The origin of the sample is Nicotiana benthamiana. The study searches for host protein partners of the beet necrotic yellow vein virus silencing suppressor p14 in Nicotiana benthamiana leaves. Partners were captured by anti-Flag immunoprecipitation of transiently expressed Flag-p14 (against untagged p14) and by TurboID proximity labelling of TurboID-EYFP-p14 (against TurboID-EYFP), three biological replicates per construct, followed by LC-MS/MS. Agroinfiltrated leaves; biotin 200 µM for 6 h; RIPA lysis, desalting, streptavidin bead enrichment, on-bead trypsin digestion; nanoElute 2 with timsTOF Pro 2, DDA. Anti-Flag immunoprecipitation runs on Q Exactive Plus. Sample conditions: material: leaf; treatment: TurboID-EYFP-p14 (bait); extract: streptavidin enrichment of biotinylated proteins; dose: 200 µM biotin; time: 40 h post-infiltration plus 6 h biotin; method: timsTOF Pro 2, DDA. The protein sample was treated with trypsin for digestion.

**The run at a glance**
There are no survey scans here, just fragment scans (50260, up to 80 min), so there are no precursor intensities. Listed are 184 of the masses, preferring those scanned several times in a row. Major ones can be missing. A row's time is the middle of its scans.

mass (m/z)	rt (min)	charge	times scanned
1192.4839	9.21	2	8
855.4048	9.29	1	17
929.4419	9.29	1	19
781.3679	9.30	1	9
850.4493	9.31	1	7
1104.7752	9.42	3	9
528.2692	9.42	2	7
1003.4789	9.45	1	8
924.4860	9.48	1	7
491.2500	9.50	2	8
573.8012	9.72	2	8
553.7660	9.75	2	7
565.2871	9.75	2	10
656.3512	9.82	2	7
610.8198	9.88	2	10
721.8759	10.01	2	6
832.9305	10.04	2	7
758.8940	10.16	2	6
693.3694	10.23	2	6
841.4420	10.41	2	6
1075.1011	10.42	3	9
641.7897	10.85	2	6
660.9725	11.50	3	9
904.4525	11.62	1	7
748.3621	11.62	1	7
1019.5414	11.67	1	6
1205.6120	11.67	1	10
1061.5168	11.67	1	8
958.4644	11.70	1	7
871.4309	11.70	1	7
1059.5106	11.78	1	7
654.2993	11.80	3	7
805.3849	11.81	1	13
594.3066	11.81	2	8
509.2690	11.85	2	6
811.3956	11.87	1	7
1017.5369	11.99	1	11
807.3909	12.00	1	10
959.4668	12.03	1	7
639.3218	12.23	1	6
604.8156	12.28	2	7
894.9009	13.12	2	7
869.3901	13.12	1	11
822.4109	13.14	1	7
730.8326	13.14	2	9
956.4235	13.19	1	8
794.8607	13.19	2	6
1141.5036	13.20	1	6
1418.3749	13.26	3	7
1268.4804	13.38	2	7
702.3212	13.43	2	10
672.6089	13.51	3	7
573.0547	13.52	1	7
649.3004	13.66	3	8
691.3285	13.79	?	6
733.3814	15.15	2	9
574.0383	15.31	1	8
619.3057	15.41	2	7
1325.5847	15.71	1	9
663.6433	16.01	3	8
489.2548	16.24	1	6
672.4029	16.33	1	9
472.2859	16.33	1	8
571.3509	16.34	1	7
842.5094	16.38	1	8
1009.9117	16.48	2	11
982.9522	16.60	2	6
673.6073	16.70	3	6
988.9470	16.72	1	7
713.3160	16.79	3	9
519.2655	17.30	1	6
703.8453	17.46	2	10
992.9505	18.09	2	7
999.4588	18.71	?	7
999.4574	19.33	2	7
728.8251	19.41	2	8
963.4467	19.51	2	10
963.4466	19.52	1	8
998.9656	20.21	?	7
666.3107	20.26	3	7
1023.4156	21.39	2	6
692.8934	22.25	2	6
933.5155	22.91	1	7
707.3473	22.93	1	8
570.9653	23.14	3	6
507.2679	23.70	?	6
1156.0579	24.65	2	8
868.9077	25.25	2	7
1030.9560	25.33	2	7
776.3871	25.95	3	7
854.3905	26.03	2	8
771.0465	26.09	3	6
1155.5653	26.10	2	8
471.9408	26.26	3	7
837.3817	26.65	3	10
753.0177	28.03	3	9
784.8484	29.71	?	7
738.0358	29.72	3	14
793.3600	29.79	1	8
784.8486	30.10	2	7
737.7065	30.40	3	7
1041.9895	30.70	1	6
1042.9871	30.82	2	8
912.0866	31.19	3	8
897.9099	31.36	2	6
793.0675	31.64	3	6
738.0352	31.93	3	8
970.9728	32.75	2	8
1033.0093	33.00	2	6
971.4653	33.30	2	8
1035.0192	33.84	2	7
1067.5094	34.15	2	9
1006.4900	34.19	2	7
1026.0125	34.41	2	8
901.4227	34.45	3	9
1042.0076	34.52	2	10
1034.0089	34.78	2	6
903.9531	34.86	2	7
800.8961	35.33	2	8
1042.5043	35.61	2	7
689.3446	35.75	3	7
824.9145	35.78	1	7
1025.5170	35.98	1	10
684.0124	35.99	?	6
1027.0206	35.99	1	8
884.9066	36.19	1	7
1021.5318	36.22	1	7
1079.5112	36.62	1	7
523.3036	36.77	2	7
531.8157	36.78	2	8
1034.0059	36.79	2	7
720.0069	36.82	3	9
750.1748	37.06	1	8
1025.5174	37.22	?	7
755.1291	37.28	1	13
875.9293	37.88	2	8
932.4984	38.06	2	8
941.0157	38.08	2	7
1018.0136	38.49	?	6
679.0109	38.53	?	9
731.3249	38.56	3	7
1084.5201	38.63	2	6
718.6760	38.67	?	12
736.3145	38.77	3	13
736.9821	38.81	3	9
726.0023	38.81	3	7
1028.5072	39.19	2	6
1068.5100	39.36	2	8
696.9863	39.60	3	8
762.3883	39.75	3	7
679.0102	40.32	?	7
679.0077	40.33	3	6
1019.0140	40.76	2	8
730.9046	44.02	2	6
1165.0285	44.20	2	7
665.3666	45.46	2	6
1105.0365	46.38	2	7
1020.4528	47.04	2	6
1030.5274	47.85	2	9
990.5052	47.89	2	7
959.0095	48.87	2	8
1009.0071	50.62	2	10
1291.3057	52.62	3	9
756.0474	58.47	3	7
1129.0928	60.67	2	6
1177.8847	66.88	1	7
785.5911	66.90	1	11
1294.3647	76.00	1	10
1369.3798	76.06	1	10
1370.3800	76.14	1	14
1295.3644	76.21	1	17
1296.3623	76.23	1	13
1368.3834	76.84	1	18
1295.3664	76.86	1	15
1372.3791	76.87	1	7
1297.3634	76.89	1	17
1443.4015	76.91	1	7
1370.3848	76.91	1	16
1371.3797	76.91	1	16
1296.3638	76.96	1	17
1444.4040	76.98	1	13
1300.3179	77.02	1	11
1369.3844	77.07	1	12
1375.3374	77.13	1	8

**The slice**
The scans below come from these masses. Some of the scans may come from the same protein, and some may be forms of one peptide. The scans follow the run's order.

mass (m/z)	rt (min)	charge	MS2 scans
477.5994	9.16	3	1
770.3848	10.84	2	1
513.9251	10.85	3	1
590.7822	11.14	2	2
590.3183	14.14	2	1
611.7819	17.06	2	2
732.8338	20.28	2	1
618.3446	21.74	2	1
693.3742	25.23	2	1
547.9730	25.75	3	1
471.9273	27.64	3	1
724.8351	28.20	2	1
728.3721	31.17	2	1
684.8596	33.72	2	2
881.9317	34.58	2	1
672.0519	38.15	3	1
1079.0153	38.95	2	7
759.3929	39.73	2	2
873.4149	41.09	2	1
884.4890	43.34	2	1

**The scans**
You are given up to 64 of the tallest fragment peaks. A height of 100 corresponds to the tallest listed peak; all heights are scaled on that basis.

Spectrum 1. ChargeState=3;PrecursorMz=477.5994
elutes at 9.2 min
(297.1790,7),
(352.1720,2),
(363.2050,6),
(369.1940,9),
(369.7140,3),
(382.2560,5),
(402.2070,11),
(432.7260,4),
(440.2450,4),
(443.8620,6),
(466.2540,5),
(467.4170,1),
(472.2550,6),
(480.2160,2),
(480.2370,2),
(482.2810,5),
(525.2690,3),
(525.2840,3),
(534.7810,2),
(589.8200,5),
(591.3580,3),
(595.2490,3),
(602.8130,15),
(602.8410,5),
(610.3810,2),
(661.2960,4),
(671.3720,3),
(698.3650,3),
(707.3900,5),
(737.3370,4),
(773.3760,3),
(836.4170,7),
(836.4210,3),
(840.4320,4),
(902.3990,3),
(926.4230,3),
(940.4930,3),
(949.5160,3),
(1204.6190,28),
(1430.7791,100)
Identified fragments:
369.1940 → y3
482.2810 → y4
610.3810 → y5
363.2050 → y6++
840.4320 → y7
1204.6190 → y10
602.8130 → y10++
591.3580 → b5
949.5160 → b8
352.1720 → y3-NH3
297.1790 → y5-NH3++
707.3900 → y6-H2O
525.2840 → y9-H2O++
402.2070 → b7-H2O++
466.2540 → b8-H2O++
1430.7791 → precursor
Suggested sequence: LIHQVDDKIHGR
How sure: 99%
Source protein: DNA-directed RNA polymerase subunit beta (rpoB, Q3C1G7, Nicotiana sylvestris)

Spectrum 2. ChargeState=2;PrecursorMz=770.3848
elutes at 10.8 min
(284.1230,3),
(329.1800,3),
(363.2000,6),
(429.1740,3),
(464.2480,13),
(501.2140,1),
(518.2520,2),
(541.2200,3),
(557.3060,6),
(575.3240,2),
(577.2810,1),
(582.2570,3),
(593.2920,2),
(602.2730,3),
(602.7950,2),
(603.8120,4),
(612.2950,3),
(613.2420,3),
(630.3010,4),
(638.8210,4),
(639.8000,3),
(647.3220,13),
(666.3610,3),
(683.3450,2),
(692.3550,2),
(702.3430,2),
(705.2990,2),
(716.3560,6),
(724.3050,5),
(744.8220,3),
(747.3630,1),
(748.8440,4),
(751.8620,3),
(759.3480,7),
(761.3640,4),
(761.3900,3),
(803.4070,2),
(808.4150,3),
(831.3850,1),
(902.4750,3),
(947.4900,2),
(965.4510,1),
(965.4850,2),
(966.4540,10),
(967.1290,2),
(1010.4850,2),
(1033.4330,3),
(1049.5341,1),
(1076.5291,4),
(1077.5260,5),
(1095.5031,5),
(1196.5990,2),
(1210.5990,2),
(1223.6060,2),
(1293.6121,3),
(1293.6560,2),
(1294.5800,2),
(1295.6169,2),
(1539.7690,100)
Identified fragments:
464.2480 → y4
593.2920 → y5
692.3550 → y6
965.4510 → y9
1293.6121 → y12
647.3220 → y12++
575.3240 → b5
747.3630 → b7
947.4900 → b9
1076.5291 → b10
602.7950 → y11-H2O++
557.3060 → b5-H2O
831.3850 → b8-NH3
761.3900 → precursor-H2O++
1539.7690 → precursor
1077.5260 → b10 M+1
Suggested sequence: FVAKEGDTVEPGYK
How sure: 90%
Source protein: dihydrolipoyllysine-residue succinyltransferase (LOC104248227, A0A1U7YF62, Nicotiana sylvestris)

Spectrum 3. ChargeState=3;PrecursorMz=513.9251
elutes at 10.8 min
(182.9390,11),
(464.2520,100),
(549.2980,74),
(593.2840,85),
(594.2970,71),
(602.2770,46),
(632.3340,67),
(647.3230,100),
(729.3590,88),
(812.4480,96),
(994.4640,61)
Same neutral mass as scan 2, in a different charge state and at about the same time. Recurring here: that scan's y4, y5 and y12++.
Identified fragments:
464.2520 → y4
593.2840 → y5
647.3230 → y12++
632.3340 → b6
729.3590 → b7-H2O
Suggested sequence: FVAKEGDTVEPGYK
How sure: 90%
Source protein: dihydrolipoyllysine-residue succinyltransferase (LOC104248227, A0A1U7YF62, Nicotiana sylvestris)

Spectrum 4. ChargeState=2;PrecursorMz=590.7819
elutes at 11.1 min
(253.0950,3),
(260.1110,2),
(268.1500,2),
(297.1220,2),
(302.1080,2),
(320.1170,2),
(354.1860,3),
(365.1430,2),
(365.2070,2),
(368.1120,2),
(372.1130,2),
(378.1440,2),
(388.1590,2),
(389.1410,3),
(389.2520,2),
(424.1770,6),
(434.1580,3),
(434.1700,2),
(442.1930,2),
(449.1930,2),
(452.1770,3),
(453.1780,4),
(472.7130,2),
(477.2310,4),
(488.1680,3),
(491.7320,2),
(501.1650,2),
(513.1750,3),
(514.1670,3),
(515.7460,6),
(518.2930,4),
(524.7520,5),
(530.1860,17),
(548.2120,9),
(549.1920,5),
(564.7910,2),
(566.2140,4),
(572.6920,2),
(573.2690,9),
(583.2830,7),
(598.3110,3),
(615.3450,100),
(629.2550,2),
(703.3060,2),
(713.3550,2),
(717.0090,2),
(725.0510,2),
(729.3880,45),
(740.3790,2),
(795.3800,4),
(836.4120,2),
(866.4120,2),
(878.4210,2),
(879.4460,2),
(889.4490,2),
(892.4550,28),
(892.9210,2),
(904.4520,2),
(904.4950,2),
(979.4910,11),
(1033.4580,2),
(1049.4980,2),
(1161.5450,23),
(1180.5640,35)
Identified fragments:
389.2520 → y3
518.2930 → y4
615.3450 → y5
729.3880 → y6
892.4550 → y7
979.4910 → y8
452.1770 → b5
566.2140 → b6
598.3110 → y5-NH3
1049.4980 → y9-NH3
524.7520 → y9-H2O++
434.1700 → b5-H2O
548.2120 → b6-H2O
549.1920 → b6-NH3
1180.5640 → precursor
365.1430 → SYN internal
442.1930 → NPET internal
Suggested sequence: GGSSYNPETIR
How sure: 99%
Source protein: DNA-directed RNA polymerase subunit beta (rpoB, Q3C1G7, Nicotiana sylvestris)

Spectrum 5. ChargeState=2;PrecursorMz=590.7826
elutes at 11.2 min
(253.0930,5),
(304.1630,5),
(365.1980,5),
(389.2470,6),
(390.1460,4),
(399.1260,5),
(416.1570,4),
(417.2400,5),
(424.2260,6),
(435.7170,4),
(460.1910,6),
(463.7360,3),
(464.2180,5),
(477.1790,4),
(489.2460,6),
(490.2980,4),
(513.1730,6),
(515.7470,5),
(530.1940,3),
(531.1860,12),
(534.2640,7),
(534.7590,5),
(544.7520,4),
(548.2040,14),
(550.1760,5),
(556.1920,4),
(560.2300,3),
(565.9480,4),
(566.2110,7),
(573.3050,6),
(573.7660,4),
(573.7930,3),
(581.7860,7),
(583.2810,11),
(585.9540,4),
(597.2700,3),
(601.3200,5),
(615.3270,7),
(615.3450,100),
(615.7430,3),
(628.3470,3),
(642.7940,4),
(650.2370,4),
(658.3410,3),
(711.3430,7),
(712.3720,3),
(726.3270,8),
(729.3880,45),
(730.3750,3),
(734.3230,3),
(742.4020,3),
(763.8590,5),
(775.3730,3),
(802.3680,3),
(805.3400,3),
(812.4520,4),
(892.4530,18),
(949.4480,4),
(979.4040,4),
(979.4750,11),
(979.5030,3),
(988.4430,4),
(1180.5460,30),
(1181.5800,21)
Same precursor as scan 4 and at about the same time. Shared peaks include scan 4's b6, y3, y5, y6, y7 and y8.
Identified fragments:
389.2470 → y3
615.3450 → y5
729.3880 → y6
365.1980 → y6++
892.4530 → y7
979.4750 → y8
566.2110 → b6
712.3720 → y6-NH3
548.2040 → b6-H2O
988.4430 → b10-H2O
581.7860 → precursor-H2O++
Suggested sequence: GGSSYNPETIR
How sure: 99%
Source protein: DNA-directed RNA polymerase subunit beta (rpoB, Q3C1G7, Nicotiana sylvestris)

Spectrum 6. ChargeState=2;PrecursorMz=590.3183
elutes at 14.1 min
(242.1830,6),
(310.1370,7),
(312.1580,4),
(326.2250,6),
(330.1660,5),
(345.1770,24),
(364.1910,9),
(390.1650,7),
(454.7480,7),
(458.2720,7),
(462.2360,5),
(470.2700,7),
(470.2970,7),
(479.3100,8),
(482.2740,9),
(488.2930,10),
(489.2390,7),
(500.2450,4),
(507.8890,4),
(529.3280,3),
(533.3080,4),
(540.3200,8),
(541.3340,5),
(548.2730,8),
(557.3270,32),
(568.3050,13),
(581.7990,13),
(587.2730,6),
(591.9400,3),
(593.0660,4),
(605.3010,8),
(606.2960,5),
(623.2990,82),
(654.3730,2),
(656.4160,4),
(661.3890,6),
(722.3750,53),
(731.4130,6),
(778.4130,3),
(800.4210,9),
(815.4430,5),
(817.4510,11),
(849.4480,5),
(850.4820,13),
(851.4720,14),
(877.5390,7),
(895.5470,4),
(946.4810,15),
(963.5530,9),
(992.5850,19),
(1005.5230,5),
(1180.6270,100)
Identified fragments:
623.2990 → y5
312.1580 → y5++
722.3750 → y6
850.4820 → y7
963.5530 → y8
482.2740 → y8++
330.1660 → b3
557.3270 → b5
654.3730 → b6
817.4510 → b7
946.4810 → b8
345.1770 → y3-H2O
605.3010 → y5-H2O
800.4210 → b7-NH3
581.7990 → precursor-NH3++
390.1650 → PYE internal
Suggested sequence: DTLKVPYESK
How sure: 99%
Source protein: Uncharacterized protein LOC104221976 (LOC104221976, A0A1U7WB37, Nicotiana sylvestris)

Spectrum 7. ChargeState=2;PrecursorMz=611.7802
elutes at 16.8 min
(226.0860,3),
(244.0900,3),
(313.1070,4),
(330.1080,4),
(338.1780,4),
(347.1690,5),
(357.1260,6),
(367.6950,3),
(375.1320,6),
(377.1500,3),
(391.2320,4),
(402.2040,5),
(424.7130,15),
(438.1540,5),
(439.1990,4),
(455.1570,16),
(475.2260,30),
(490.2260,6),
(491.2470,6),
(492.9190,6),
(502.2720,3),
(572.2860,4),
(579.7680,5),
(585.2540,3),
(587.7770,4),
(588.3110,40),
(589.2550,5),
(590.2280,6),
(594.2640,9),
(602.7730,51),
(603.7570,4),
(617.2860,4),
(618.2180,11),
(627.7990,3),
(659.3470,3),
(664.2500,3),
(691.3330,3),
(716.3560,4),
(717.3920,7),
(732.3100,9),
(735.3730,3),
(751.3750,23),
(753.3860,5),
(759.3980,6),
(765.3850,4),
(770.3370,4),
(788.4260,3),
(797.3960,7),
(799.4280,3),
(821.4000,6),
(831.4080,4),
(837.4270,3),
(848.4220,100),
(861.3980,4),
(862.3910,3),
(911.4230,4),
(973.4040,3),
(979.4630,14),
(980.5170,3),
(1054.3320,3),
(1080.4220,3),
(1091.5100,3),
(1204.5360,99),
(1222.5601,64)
Identified fragments:
347.1690 → y3
475.2260 → y4
588.3110 → y5
751.3750 → y6
848.4220 → y7
424.7130 → y7++
979.4630 → y8
244.0900 → b2
375.1320 → b3
831.4080 → y7-NH3
226.0860 → b2-H2O
357.1260 → b3-H2O
455.1570 → b4-NH3
618.2180 → b5-NH3
973.4040 → b8-H2O
602.7730 → precursor-H2O++
Suggested sequence: QDMPYLQDGR
How sure: 99%
Source protein: DNA-directed RNA polymerase subunit beta (rpoB, Q3C1G7, Nicotiana sylvestris)

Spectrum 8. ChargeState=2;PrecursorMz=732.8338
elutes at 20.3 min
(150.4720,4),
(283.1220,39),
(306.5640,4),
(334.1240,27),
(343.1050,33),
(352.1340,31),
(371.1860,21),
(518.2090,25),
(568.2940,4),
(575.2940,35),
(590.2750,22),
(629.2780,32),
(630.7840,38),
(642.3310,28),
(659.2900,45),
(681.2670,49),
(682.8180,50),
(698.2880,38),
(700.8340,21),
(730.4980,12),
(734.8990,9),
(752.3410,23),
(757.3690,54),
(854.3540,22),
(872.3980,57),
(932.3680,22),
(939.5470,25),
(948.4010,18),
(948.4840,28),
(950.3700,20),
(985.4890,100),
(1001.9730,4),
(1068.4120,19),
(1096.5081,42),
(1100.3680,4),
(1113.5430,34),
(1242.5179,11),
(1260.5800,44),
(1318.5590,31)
Identified fragments:
642.3310 → y5
757.3690 → y6
872.3980 → y7
985.4890 → y8
1113.5430 → y10
1260.5800 → y11
630.7840 → y11++
659.2900 → y12++
352.1340 → b3
1068.4120 → b10
1318.5590 → b12
1096.5081 → y10-NH3
334.1240 → b3-H2O
700.8340 → precursor-CH4SO++
Suggested sequence: FGM(ox)GALDDMNHLK
How sure: 99%
Source protein: DNA-directed RNA polymerase subunit beta (rpoB, Q3C1G7, Nicotiana sylvestris)

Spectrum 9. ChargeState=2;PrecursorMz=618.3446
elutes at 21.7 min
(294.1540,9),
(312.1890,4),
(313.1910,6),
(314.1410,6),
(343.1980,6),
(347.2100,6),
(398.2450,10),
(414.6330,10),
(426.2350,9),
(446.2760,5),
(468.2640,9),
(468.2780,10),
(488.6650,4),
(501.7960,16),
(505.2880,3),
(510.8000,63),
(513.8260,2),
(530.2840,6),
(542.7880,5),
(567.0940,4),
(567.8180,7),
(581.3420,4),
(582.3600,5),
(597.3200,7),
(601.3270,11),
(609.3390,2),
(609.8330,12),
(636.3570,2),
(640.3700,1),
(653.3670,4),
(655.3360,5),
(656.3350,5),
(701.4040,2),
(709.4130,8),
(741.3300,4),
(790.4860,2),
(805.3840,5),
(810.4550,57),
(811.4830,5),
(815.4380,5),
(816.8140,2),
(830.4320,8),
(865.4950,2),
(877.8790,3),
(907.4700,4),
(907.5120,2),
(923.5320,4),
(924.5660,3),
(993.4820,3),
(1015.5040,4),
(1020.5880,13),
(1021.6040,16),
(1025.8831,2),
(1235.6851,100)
Identified fragments:
468.2640 → y4
581.3420 → y5
709.4130 → y6
810.4550 → y7
923.5320 → y8
1020.5880 → y9
510.8000 → y9++
567.8180 → y10++
426.2350 → b4
655.3360 → b6
501.7960 → y9-H2O++
609.3390 → precursor-H2O++
609.8330 → precursor-NH3++
1235.6851 → precursor
294.1540 → VHG internal
312.1890 → PLT internal
343.1980 → LTQ internal
Suggested sequence: TNPLTQIVHGR
How sure: 99%
Source protein: DNA-directed RNA polymerase subunit beta (rpoB, Q3C1G7, Nicotiana sylvestris)

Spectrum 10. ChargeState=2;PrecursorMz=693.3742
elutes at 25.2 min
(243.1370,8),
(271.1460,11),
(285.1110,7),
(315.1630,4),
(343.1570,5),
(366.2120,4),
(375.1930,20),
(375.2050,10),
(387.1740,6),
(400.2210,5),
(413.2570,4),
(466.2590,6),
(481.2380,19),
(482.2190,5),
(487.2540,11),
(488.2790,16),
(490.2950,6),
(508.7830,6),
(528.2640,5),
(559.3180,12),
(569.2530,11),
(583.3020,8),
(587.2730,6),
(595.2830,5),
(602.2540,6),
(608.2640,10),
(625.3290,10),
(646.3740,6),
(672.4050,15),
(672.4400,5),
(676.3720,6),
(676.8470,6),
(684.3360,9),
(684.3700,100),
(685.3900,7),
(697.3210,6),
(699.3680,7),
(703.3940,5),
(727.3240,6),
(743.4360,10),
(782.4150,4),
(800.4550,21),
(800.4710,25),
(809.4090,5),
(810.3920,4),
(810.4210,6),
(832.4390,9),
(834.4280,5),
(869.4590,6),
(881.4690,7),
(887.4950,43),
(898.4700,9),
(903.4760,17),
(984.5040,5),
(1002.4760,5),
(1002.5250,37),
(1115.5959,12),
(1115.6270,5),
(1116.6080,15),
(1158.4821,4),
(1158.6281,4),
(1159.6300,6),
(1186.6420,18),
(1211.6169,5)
Identified fragments:
375.1930 → y3
488.2790 → y4
559.3180 → y5
672.4050 → y6
743.4360 → y7
800.4550 → y8
887.4950 → y9
1002.5250 → y10
1115.5959 → y11
1186.6420 → y12
898.4700 → b10
1211.6169 → b13
984.5040 → y10-H2O
366.2120 → b4-H2O
481.2380 → b5-H2O
482.2190 → b5-NH3
569.2530 → b6-NH3
697.3210 → b8-NH3
809.4090 → b9-H2O
810.3920 → b9-NH3
684.3700 → precursor-H2O++
1116.6080 → y11 M+1
Suggested sequence: QAALDSGALAIAER
How sure: 99%
Source protein: DNA-directed RNA polymerase subunit beta (rpoB, Q3C1G7, Nicotiana sylvestris)

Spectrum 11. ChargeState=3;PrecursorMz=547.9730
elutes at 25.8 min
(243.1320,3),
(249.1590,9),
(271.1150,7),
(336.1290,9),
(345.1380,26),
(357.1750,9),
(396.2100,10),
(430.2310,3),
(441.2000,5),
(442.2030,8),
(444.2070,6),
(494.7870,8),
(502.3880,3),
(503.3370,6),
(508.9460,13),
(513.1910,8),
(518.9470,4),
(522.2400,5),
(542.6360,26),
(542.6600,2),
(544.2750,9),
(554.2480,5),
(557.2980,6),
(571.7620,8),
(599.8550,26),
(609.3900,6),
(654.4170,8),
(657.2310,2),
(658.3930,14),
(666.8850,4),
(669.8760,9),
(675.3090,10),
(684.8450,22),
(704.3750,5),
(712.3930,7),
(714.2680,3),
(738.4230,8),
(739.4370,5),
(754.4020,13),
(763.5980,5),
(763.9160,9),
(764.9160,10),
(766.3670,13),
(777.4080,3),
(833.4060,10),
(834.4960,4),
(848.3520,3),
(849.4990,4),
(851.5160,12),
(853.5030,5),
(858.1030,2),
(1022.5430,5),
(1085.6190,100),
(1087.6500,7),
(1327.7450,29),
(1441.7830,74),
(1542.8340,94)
Identified fragments:
738.4230 → y6
851.5160 → y7
494.7870 → y8++
1085.6190 → y9
599.8550 → y10++
1327.7450 → y11
1441.7830 → y12
1542.8340 → y13
444.2070 → b4
557.2980 → b5
396.2100 → b7++
712.3930 → y12-H2O++
544.2750 → b10-NH3++
243.1320 → EI internal
345.1380 → TNE internal
357.1750 → NEI internal
Suggested sequence: VTNEIPHLEAHLLR
How sure: 99%
Source protein: DNA-directed RNA polymerase subunit beta (rpoB, Q3C1G7, Nicotiana sylvestris)

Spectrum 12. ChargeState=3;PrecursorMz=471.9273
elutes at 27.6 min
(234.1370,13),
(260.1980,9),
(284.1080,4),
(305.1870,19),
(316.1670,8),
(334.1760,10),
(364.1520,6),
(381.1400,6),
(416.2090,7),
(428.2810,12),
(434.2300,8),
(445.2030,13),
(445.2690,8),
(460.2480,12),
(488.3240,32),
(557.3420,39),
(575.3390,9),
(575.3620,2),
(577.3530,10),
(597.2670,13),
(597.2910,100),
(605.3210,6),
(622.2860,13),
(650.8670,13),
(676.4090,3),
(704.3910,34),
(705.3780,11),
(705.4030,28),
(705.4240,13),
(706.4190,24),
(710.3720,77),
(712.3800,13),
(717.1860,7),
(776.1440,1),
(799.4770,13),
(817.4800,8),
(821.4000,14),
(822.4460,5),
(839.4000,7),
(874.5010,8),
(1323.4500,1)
Identified fragments:
305.1870 → y3
434.2300 → y4
597.2910 → y5
710.3720 → y6
839.4000 → y7
488.3240 → b4
575.3620 → b5
704.3910 → b6
817.4800 → b7
416.2090 → y4-H2O
821.4000 → y7-H2O
557.3420 → b5-H2O
799.4770 → b7-H2O
676.4090 → a6
316.1670 → VFS-H2O internal
334.1760 → VFS internal
364.1520 → FSE internal
Suggested sequence: KLVFSELYEASK
How sure: 99%
Source protein: DNA-directed RNA polymerase subunit beta (rpoB, Q3C1G7, Nicotiana sylvestris)

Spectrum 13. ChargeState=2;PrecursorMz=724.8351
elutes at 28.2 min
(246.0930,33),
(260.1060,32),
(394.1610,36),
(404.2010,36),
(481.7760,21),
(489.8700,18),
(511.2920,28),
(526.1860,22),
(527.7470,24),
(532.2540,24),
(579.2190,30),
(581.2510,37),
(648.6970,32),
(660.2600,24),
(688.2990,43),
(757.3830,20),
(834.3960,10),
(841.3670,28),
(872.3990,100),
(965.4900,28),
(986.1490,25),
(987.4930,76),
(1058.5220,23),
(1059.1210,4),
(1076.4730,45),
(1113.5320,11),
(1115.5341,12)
Identified fragments:
511.2920 → y4
872.3990 → y7
1113.5320 → y10
Suggested sequence: FGMGALDDMNHLK
How sure: 90%
Source protein: DNA-directed RNA polymerase subunit beta (rpoB, Q3C1G7, Nicotiana sylvestris)

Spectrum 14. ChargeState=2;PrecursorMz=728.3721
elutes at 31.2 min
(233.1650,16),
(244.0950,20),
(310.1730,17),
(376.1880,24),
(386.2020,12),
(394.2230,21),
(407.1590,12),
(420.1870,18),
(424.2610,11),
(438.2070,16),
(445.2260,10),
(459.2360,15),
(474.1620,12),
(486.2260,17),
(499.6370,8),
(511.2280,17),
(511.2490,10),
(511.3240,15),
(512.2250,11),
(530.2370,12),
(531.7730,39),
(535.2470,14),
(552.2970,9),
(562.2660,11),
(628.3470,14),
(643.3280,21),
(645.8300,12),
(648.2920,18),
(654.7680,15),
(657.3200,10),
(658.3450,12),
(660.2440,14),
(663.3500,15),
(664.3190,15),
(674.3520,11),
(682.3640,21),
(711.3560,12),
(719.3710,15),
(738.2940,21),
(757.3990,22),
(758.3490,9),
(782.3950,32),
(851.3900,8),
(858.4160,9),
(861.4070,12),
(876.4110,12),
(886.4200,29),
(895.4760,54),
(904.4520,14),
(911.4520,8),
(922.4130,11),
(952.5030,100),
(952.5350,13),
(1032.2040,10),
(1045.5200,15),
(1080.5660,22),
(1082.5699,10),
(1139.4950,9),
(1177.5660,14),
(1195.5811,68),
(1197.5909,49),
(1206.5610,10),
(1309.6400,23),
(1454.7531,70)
Identified fragments:
310.1730 → y2
552.2970 → y4
782.3950 → y6
895.4760 → y7
952.5030 → y8
1080.5660 → y9
1195.5811 → y10
376.1880 → b3
674.3520 → b6
904.4520 → b8
1309.6400 → b11
664.3190 → y5-NH3
531.7730 → y9-H2O++
1177.5660 → y10-H2O
645.8300 → y11-H2O++
486.2260 → b4-H2O
657.3200 → b6-NH3
757.3990 → b7-H2O
886.4200 → b8-H2O
233.1650 → a2
719.3710 → precursor-H2O++
244.0950 → DQ internal
Suggested sequence: FIDQGLTEELYK
How sure: 99%
Source protein: DNA-directed RNA polymerase subunit beta (rpoB, Q3C1G7, Nicotiana sylvestris)

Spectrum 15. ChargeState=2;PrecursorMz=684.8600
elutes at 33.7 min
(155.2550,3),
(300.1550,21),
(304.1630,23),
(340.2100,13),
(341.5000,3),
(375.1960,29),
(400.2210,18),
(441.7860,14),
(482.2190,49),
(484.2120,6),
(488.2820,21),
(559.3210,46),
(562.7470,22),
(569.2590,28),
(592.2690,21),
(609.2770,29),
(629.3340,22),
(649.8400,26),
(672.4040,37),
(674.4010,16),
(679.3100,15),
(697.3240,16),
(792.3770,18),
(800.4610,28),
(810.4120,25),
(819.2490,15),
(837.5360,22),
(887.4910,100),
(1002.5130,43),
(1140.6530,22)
Against scan 10, the neutral mass is about 17.03 Da lighter. Shared peaks include that scan's y3, y4, y5, y6, y8, y9 and y10.
Identified fragments:
304.1630 → y2
375.1960 → y3
488.2820 → y4
559.3210 → y5
672.4040 → y6
800.4610 → y8
887.4910 → y9
1002.5130 → y10
629.3340 → y13++
482.2190 → b5
569.2590 → b6
697.3240 → b8
810.4120 → b9
679.3100 → b8-H2O
792.3770 → b9-H2O
300.1550 → ALD internal
Suggested sequence: (pyro)-QAALDSGALAIAER
How sure: 99%
Source protein: DNA-directed RNA polymerase subunit beta (rpoB, Q3C1G7, Nicotiana sylvestris)

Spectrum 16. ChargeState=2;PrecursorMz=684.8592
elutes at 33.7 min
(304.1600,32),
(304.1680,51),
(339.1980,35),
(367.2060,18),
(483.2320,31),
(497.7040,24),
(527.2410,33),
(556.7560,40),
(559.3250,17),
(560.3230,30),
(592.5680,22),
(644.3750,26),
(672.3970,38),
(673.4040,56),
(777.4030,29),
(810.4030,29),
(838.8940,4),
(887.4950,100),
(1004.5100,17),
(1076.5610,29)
The same precursor as scan 15 and at about the same time. The peaks in common include that scan's b9, y2, y5, y6 and y9.
Identified fragments:
304.1600 → y2
559.3250 → y5
672.3970 → y6
887.4950 → y9
810.4030 → b9
Suggested sequence: (pyro)-QAALDSGALAIAER
How sure: 90%
Source protein: DNA-directed RNA polymerase subunit beta (rpoB, Q3C1G7, Nicotiana sylvestris)

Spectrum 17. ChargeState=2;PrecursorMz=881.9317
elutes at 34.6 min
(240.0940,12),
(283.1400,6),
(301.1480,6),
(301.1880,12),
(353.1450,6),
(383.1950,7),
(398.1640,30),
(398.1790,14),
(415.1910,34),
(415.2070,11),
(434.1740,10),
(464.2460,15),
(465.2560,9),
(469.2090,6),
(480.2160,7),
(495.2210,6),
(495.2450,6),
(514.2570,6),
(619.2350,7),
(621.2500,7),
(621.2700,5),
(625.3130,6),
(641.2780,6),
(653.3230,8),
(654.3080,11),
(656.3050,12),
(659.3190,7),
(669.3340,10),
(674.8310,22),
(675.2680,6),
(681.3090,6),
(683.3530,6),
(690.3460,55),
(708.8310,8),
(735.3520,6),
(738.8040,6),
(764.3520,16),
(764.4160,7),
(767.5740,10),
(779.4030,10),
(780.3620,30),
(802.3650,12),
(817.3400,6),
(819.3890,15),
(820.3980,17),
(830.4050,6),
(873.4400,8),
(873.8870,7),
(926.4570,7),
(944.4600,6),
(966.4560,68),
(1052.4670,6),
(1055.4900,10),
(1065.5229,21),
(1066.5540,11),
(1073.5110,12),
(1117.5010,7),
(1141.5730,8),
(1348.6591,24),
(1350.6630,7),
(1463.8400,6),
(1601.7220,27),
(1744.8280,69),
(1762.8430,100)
Identified fragments:
301.1880 → y3
464.2460 → y4
690.3460 → y6
819.3890 → y7
966.4560 → y8
1065.5229 → y9
1348.6591 → y11
674.8310 → y11++
301.1480 → b3
415.1910 → b4
944.4600 → b8
1073.5110 → b9
802.3650 → y7-NH3
283.1400 → b3-H2O
398.1640 → b4-NH3
495.2210 → b5-NH3
681.3090 → b6-NH3
780.3620 → b7-NH3
926.4570 → b8-H2O
1055.4900 → b9-H2O
1762.8430 → precursor
398.1790 → NPW internal
659.3190 → PWVFE internal
Suggested sequence: QTANPWVFEPEYPGK
How sure: 99%
Source protein: DNA-directed RNA polymerase subunit beta (rpoB, Q3C1G7, Nicotiana sylvestris)

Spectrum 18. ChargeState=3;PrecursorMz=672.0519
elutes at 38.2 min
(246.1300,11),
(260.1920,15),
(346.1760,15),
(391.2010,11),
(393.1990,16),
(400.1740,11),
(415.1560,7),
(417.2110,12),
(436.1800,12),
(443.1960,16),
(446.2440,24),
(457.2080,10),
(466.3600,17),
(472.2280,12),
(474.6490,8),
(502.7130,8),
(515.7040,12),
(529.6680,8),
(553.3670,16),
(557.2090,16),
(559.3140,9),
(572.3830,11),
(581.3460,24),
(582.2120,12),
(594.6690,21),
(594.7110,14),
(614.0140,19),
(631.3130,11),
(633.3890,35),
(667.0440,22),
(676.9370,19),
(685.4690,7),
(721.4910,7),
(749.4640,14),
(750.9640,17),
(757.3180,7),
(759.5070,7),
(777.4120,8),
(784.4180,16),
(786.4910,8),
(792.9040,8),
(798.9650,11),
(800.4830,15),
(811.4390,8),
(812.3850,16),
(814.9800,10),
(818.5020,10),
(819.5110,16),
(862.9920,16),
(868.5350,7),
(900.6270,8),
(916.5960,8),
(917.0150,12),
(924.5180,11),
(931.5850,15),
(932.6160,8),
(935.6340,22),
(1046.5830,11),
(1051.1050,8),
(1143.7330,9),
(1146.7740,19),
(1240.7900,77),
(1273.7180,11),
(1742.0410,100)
Identified fragments:
260.1920 → y2
633.3890 → y5
818.5020 → y7
931.5850 → y8
1143.7330 → y10
1240.7900 → y11
862.9920 → y15-NH3++
757.3180 → b7-NH3
Suggested sequence: TGNPFEQPVIIGKPYILK
How sure: 90%
Source protein: DNA-directed RNA polymerase subunit beta (rpoB, Q3C1G7, Nicotiana sylvestris)

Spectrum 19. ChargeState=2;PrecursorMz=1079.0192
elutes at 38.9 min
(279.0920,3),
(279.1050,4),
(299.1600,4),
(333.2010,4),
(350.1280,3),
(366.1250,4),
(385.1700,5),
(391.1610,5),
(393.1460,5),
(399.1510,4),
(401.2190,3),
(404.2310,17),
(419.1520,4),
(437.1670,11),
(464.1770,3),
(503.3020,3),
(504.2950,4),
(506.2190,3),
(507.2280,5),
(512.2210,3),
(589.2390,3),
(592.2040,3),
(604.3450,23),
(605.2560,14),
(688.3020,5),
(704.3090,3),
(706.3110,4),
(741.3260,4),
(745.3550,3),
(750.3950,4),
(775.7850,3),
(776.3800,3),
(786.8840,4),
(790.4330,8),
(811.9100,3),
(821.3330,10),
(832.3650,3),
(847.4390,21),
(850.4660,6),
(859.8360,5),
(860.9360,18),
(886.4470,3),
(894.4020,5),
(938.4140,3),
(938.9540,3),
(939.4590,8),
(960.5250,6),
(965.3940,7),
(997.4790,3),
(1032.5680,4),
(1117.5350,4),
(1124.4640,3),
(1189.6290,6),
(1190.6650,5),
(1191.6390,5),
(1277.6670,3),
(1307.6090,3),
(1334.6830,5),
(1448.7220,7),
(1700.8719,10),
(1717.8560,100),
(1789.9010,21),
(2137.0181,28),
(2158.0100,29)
Identified fragments: no assignments
Suggested sequence: no confident match
Some peaks fit a peptide that may have been co-isolated: YDSAPATDGSGTALGWTVAWK (2+), giving y3 404.2310, b4 437.1670, y5 604.3450, b6 605.2560, b8 821.3330, y8 960.5250, y11 1189.6290, y14 1448.7220, y17 1717.8560

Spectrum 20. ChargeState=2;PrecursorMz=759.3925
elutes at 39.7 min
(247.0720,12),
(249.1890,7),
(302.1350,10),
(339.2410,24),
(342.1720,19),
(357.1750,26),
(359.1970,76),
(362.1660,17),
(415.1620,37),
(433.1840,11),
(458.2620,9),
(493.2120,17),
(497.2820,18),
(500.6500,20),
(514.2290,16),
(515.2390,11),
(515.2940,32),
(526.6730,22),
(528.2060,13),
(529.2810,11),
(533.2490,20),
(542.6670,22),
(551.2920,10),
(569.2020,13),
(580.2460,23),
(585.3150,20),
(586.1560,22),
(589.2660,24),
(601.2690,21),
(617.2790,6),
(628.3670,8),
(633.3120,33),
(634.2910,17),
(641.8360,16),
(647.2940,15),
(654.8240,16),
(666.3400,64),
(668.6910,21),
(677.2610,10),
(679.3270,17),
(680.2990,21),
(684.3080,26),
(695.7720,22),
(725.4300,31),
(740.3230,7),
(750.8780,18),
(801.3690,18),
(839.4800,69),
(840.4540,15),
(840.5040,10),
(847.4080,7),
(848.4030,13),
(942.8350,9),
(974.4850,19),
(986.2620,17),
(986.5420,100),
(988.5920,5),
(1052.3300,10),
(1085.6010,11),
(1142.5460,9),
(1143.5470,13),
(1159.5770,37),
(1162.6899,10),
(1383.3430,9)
Identified fragments:
359.1970 → y3
515.2940 → y5
628.3670 → y6
725.4300 → y7
839.4800 → y8
986.5420 → y9
1085.6010 → y10
666.3400 → y12++
302.1350 → b3
1159.5770 → b11
342.1720 → y3-NH3
497.2820 → y5-H2O
415.1620 → b4-H2O
514.2290 → b5-H2O
1142.5460 → b11-NH3
750.8780 → precursor-NH3++
247.0720 → DM internal
493.2120 → DMVF internal
1143.5470 → b11-NH3 M+1
Suggested sequence: SVDMVFNPLGVPSR
How sure: 99%
Source protein: DNA-directed RNA polymerase subunit beta (rpoB, Q3C1G7, Nicotiana sylvestris)

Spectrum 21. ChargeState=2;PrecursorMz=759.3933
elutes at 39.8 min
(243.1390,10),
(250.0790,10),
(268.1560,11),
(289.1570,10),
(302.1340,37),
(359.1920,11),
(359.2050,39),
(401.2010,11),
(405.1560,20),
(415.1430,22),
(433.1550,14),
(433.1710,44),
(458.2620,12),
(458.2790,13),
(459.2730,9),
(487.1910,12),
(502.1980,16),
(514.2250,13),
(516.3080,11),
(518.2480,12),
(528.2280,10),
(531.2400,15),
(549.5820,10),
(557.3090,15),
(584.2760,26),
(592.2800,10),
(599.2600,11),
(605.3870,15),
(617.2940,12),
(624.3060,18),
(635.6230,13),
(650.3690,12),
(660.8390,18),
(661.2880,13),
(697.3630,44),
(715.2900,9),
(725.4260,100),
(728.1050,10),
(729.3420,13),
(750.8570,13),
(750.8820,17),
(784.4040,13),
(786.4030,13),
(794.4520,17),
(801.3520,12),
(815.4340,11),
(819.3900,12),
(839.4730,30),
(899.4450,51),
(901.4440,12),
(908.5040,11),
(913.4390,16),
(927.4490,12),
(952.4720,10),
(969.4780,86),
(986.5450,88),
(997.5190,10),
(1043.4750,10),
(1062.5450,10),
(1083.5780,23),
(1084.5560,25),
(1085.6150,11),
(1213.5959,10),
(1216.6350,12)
The same precursor as scan 20 and at about the same time. Recurring here: scan 20's b3, y3, y7, y8, y9 and y10.
Identified fragments:
359.2050 → y3
458.2790 → y4
725.4260 → y7
839.4730 → y8
986.5450 → y9
1085.6150 → y10
1216.6350 → y11
302.1340 → b3
433.1710 → b4
514.2250 → b5-H2O
1043.4750 → b10-NH3
750.8820 → precursor-NH3++
Suggested sequence: SVDMVFNPLGVPSR
How sure: 99%
Source protein: DNA-directed RNA polymerase subunit beta (rpoB, Q3C1G7, Nicotiana sylvestris)

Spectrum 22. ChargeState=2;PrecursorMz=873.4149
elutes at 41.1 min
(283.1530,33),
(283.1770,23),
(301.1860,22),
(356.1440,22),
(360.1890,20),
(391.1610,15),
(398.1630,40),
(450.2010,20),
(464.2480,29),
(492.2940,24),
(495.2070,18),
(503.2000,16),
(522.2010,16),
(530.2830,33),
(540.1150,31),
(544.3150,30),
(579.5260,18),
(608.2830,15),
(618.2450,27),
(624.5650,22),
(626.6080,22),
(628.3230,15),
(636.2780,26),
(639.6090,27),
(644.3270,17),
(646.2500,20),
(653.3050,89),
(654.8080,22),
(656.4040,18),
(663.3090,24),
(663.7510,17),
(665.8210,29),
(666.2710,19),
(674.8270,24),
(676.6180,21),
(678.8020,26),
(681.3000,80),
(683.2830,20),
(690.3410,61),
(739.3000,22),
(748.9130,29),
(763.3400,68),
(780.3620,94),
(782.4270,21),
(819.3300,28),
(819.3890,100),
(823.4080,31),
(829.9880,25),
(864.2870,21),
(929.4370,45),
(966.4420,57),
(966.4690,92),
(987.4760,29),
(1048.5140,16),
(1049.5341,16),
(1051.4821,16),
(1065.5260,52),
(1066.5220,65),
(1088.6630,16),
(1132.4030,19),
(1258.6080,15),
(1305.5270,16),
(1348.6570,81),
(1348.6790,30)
Relative to scan 17, this peptide measures about 17.03 Da lighter. The peaks in common include that scan's y3, y4, y6, y7, y8, y9, y11 and y11++. Shifted by that mass: scan 17's b4 to 398.1630.
Identified fragments:
301.1860 → y3
464.2480 → y4
690.3410 → y6
819.3890 → y7
966.4690 → y8
1065.5260 → y9
1348.6570 → y11
674.8270 → y11++
398.1630 → b4
681.3000 → b6
780.3620 → b7
283.1770 → y3-H2O
1048.5140 → y9-NH3
665.8210 → y11-H2O++
763.3400 → b7-NH3
653.3050 → a6
356.1440 → EPE internal
1066.5220 → y9 M+1
Suggested sequence: (pyro)-QTANPWVFEPEYPGK
How sure: 99%
Source protein: DNA-directed RNA polymerase subunit beta (rpoB, Q3C1G7, Nicotiana sylvestris)

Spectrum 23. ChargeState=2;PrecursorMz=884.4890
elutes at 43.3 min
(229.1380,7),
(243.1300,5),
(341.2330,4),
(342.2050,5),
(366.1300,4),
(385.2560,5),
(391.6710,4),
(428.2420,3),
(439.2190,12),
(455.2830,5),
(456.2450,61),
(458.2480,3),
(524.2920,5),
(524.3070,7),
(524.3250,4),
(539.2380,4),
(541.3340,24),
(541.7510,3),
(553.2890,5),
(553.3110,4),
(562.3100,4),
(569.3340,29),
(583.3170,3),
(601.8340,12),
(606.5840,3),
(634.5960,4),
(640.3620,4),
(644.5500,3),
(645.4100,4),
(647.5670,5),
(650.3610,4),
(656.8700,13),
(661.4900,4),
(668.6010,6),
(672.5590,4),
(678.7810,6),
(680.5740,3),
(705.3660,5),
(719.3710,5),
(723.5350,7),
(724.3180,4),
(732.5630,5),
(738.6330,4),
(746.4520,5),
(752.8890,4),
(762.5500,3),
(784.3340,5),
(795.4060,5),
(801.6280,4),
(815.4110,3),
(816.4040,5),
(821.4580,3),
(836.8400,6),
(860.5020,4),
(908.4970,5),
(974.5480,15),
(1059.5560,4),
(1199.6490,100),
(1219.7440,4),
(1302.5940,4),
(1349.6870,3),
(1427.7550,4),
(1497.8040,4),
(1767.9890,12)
Identified fragments:
385.2560 → y3
645.4100 → y5
746.4520 → y6
860.5020 → y7
974.5480 → y8
1199.6490 → y10
656.8700 → y11++
1427.7550 → y12
456.2450 → b4
569.3340 → b5
908.4970 → b8
439.2190 → b4-NH3
541.3340 → a5
342.2050 → LDI internal
Suggested sequence: LNLDIPQNNTFLLPR
How sure: 99%
Source protein: DNA-directed RNA polymerase subunit beta (rpoB, Q3C1G7, Nicotiana sylvestris)

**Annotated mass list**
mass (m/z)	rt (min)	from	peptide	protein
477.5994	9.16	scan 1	LIHQVDDKIHGR	rpoB
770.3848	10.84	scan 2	FVAKEGDTVEPGYK	dihydrolipoyllysine-residue succinyltransferase (A0A1U7YF62)
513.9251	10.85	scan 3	FVAKEGDTVEPGYK	dihydrolipoyllysine-residue succinyltransferase (A0A1U7YF62)
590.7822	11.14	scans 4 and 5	GGSSYNPETIR	rpoB
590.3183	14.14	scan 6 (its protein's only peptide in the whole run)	DTLKVPYESK	Uncharacterized protein LOC104221976 (A0A1U7WB37) (rests on one peptide)
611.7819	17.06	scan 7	QDMPYLQDGR	rpoB
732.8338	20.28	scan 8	FGM(ox)GALDDMNHLK	rpoB
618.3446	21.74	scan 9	TNPLTQIVHGR	rpoB
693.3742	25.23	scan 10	QAALDSGALAIAER	rpoB
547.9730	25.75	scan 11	VTNEIPHLEAHLLR	rpoB
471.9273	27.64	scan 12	KLVFSELYEASK	rpoB
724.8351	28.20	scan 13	FGMGALDDMNHLK	rpoB
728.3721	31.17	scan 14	FIDQGLTEELYK	rpoB
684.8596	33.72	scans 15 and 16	(pyro)-QAALDSGALAIAER	rpoB
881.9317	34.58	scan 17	QTANPWVFEPEYPGK	rpoB
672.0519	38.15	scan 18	TGNPFEQPVIIGKPYILK	rpoB
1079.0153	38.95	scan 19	unlabelled	-
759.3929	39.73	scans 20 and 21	SVDMVFNPLGVPSR	rpoB
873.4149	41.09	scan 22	(pyro)-QTANPWVFEPEYPGK	rpoB
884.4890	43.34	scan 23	LNLDIPQNNTFLLPR	rpoB

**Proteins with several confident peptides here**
- Scans 1, 4, 5, 7, 8, 9, 10, 11, 12, 13, 14, 15, 16, 17, 18, 20, 21, 22 and 23: 13 peptides of DNA-directed RNA polymerase subunit beta (rpoB, Q3C1G7, Nicotiana sylvestris). These scans cover residues 26-37, 270-284, 298-310, 381-391, 570-583, 705-718, 795-805, 837-860, 898-924 and 932-961 of its 1070 residues.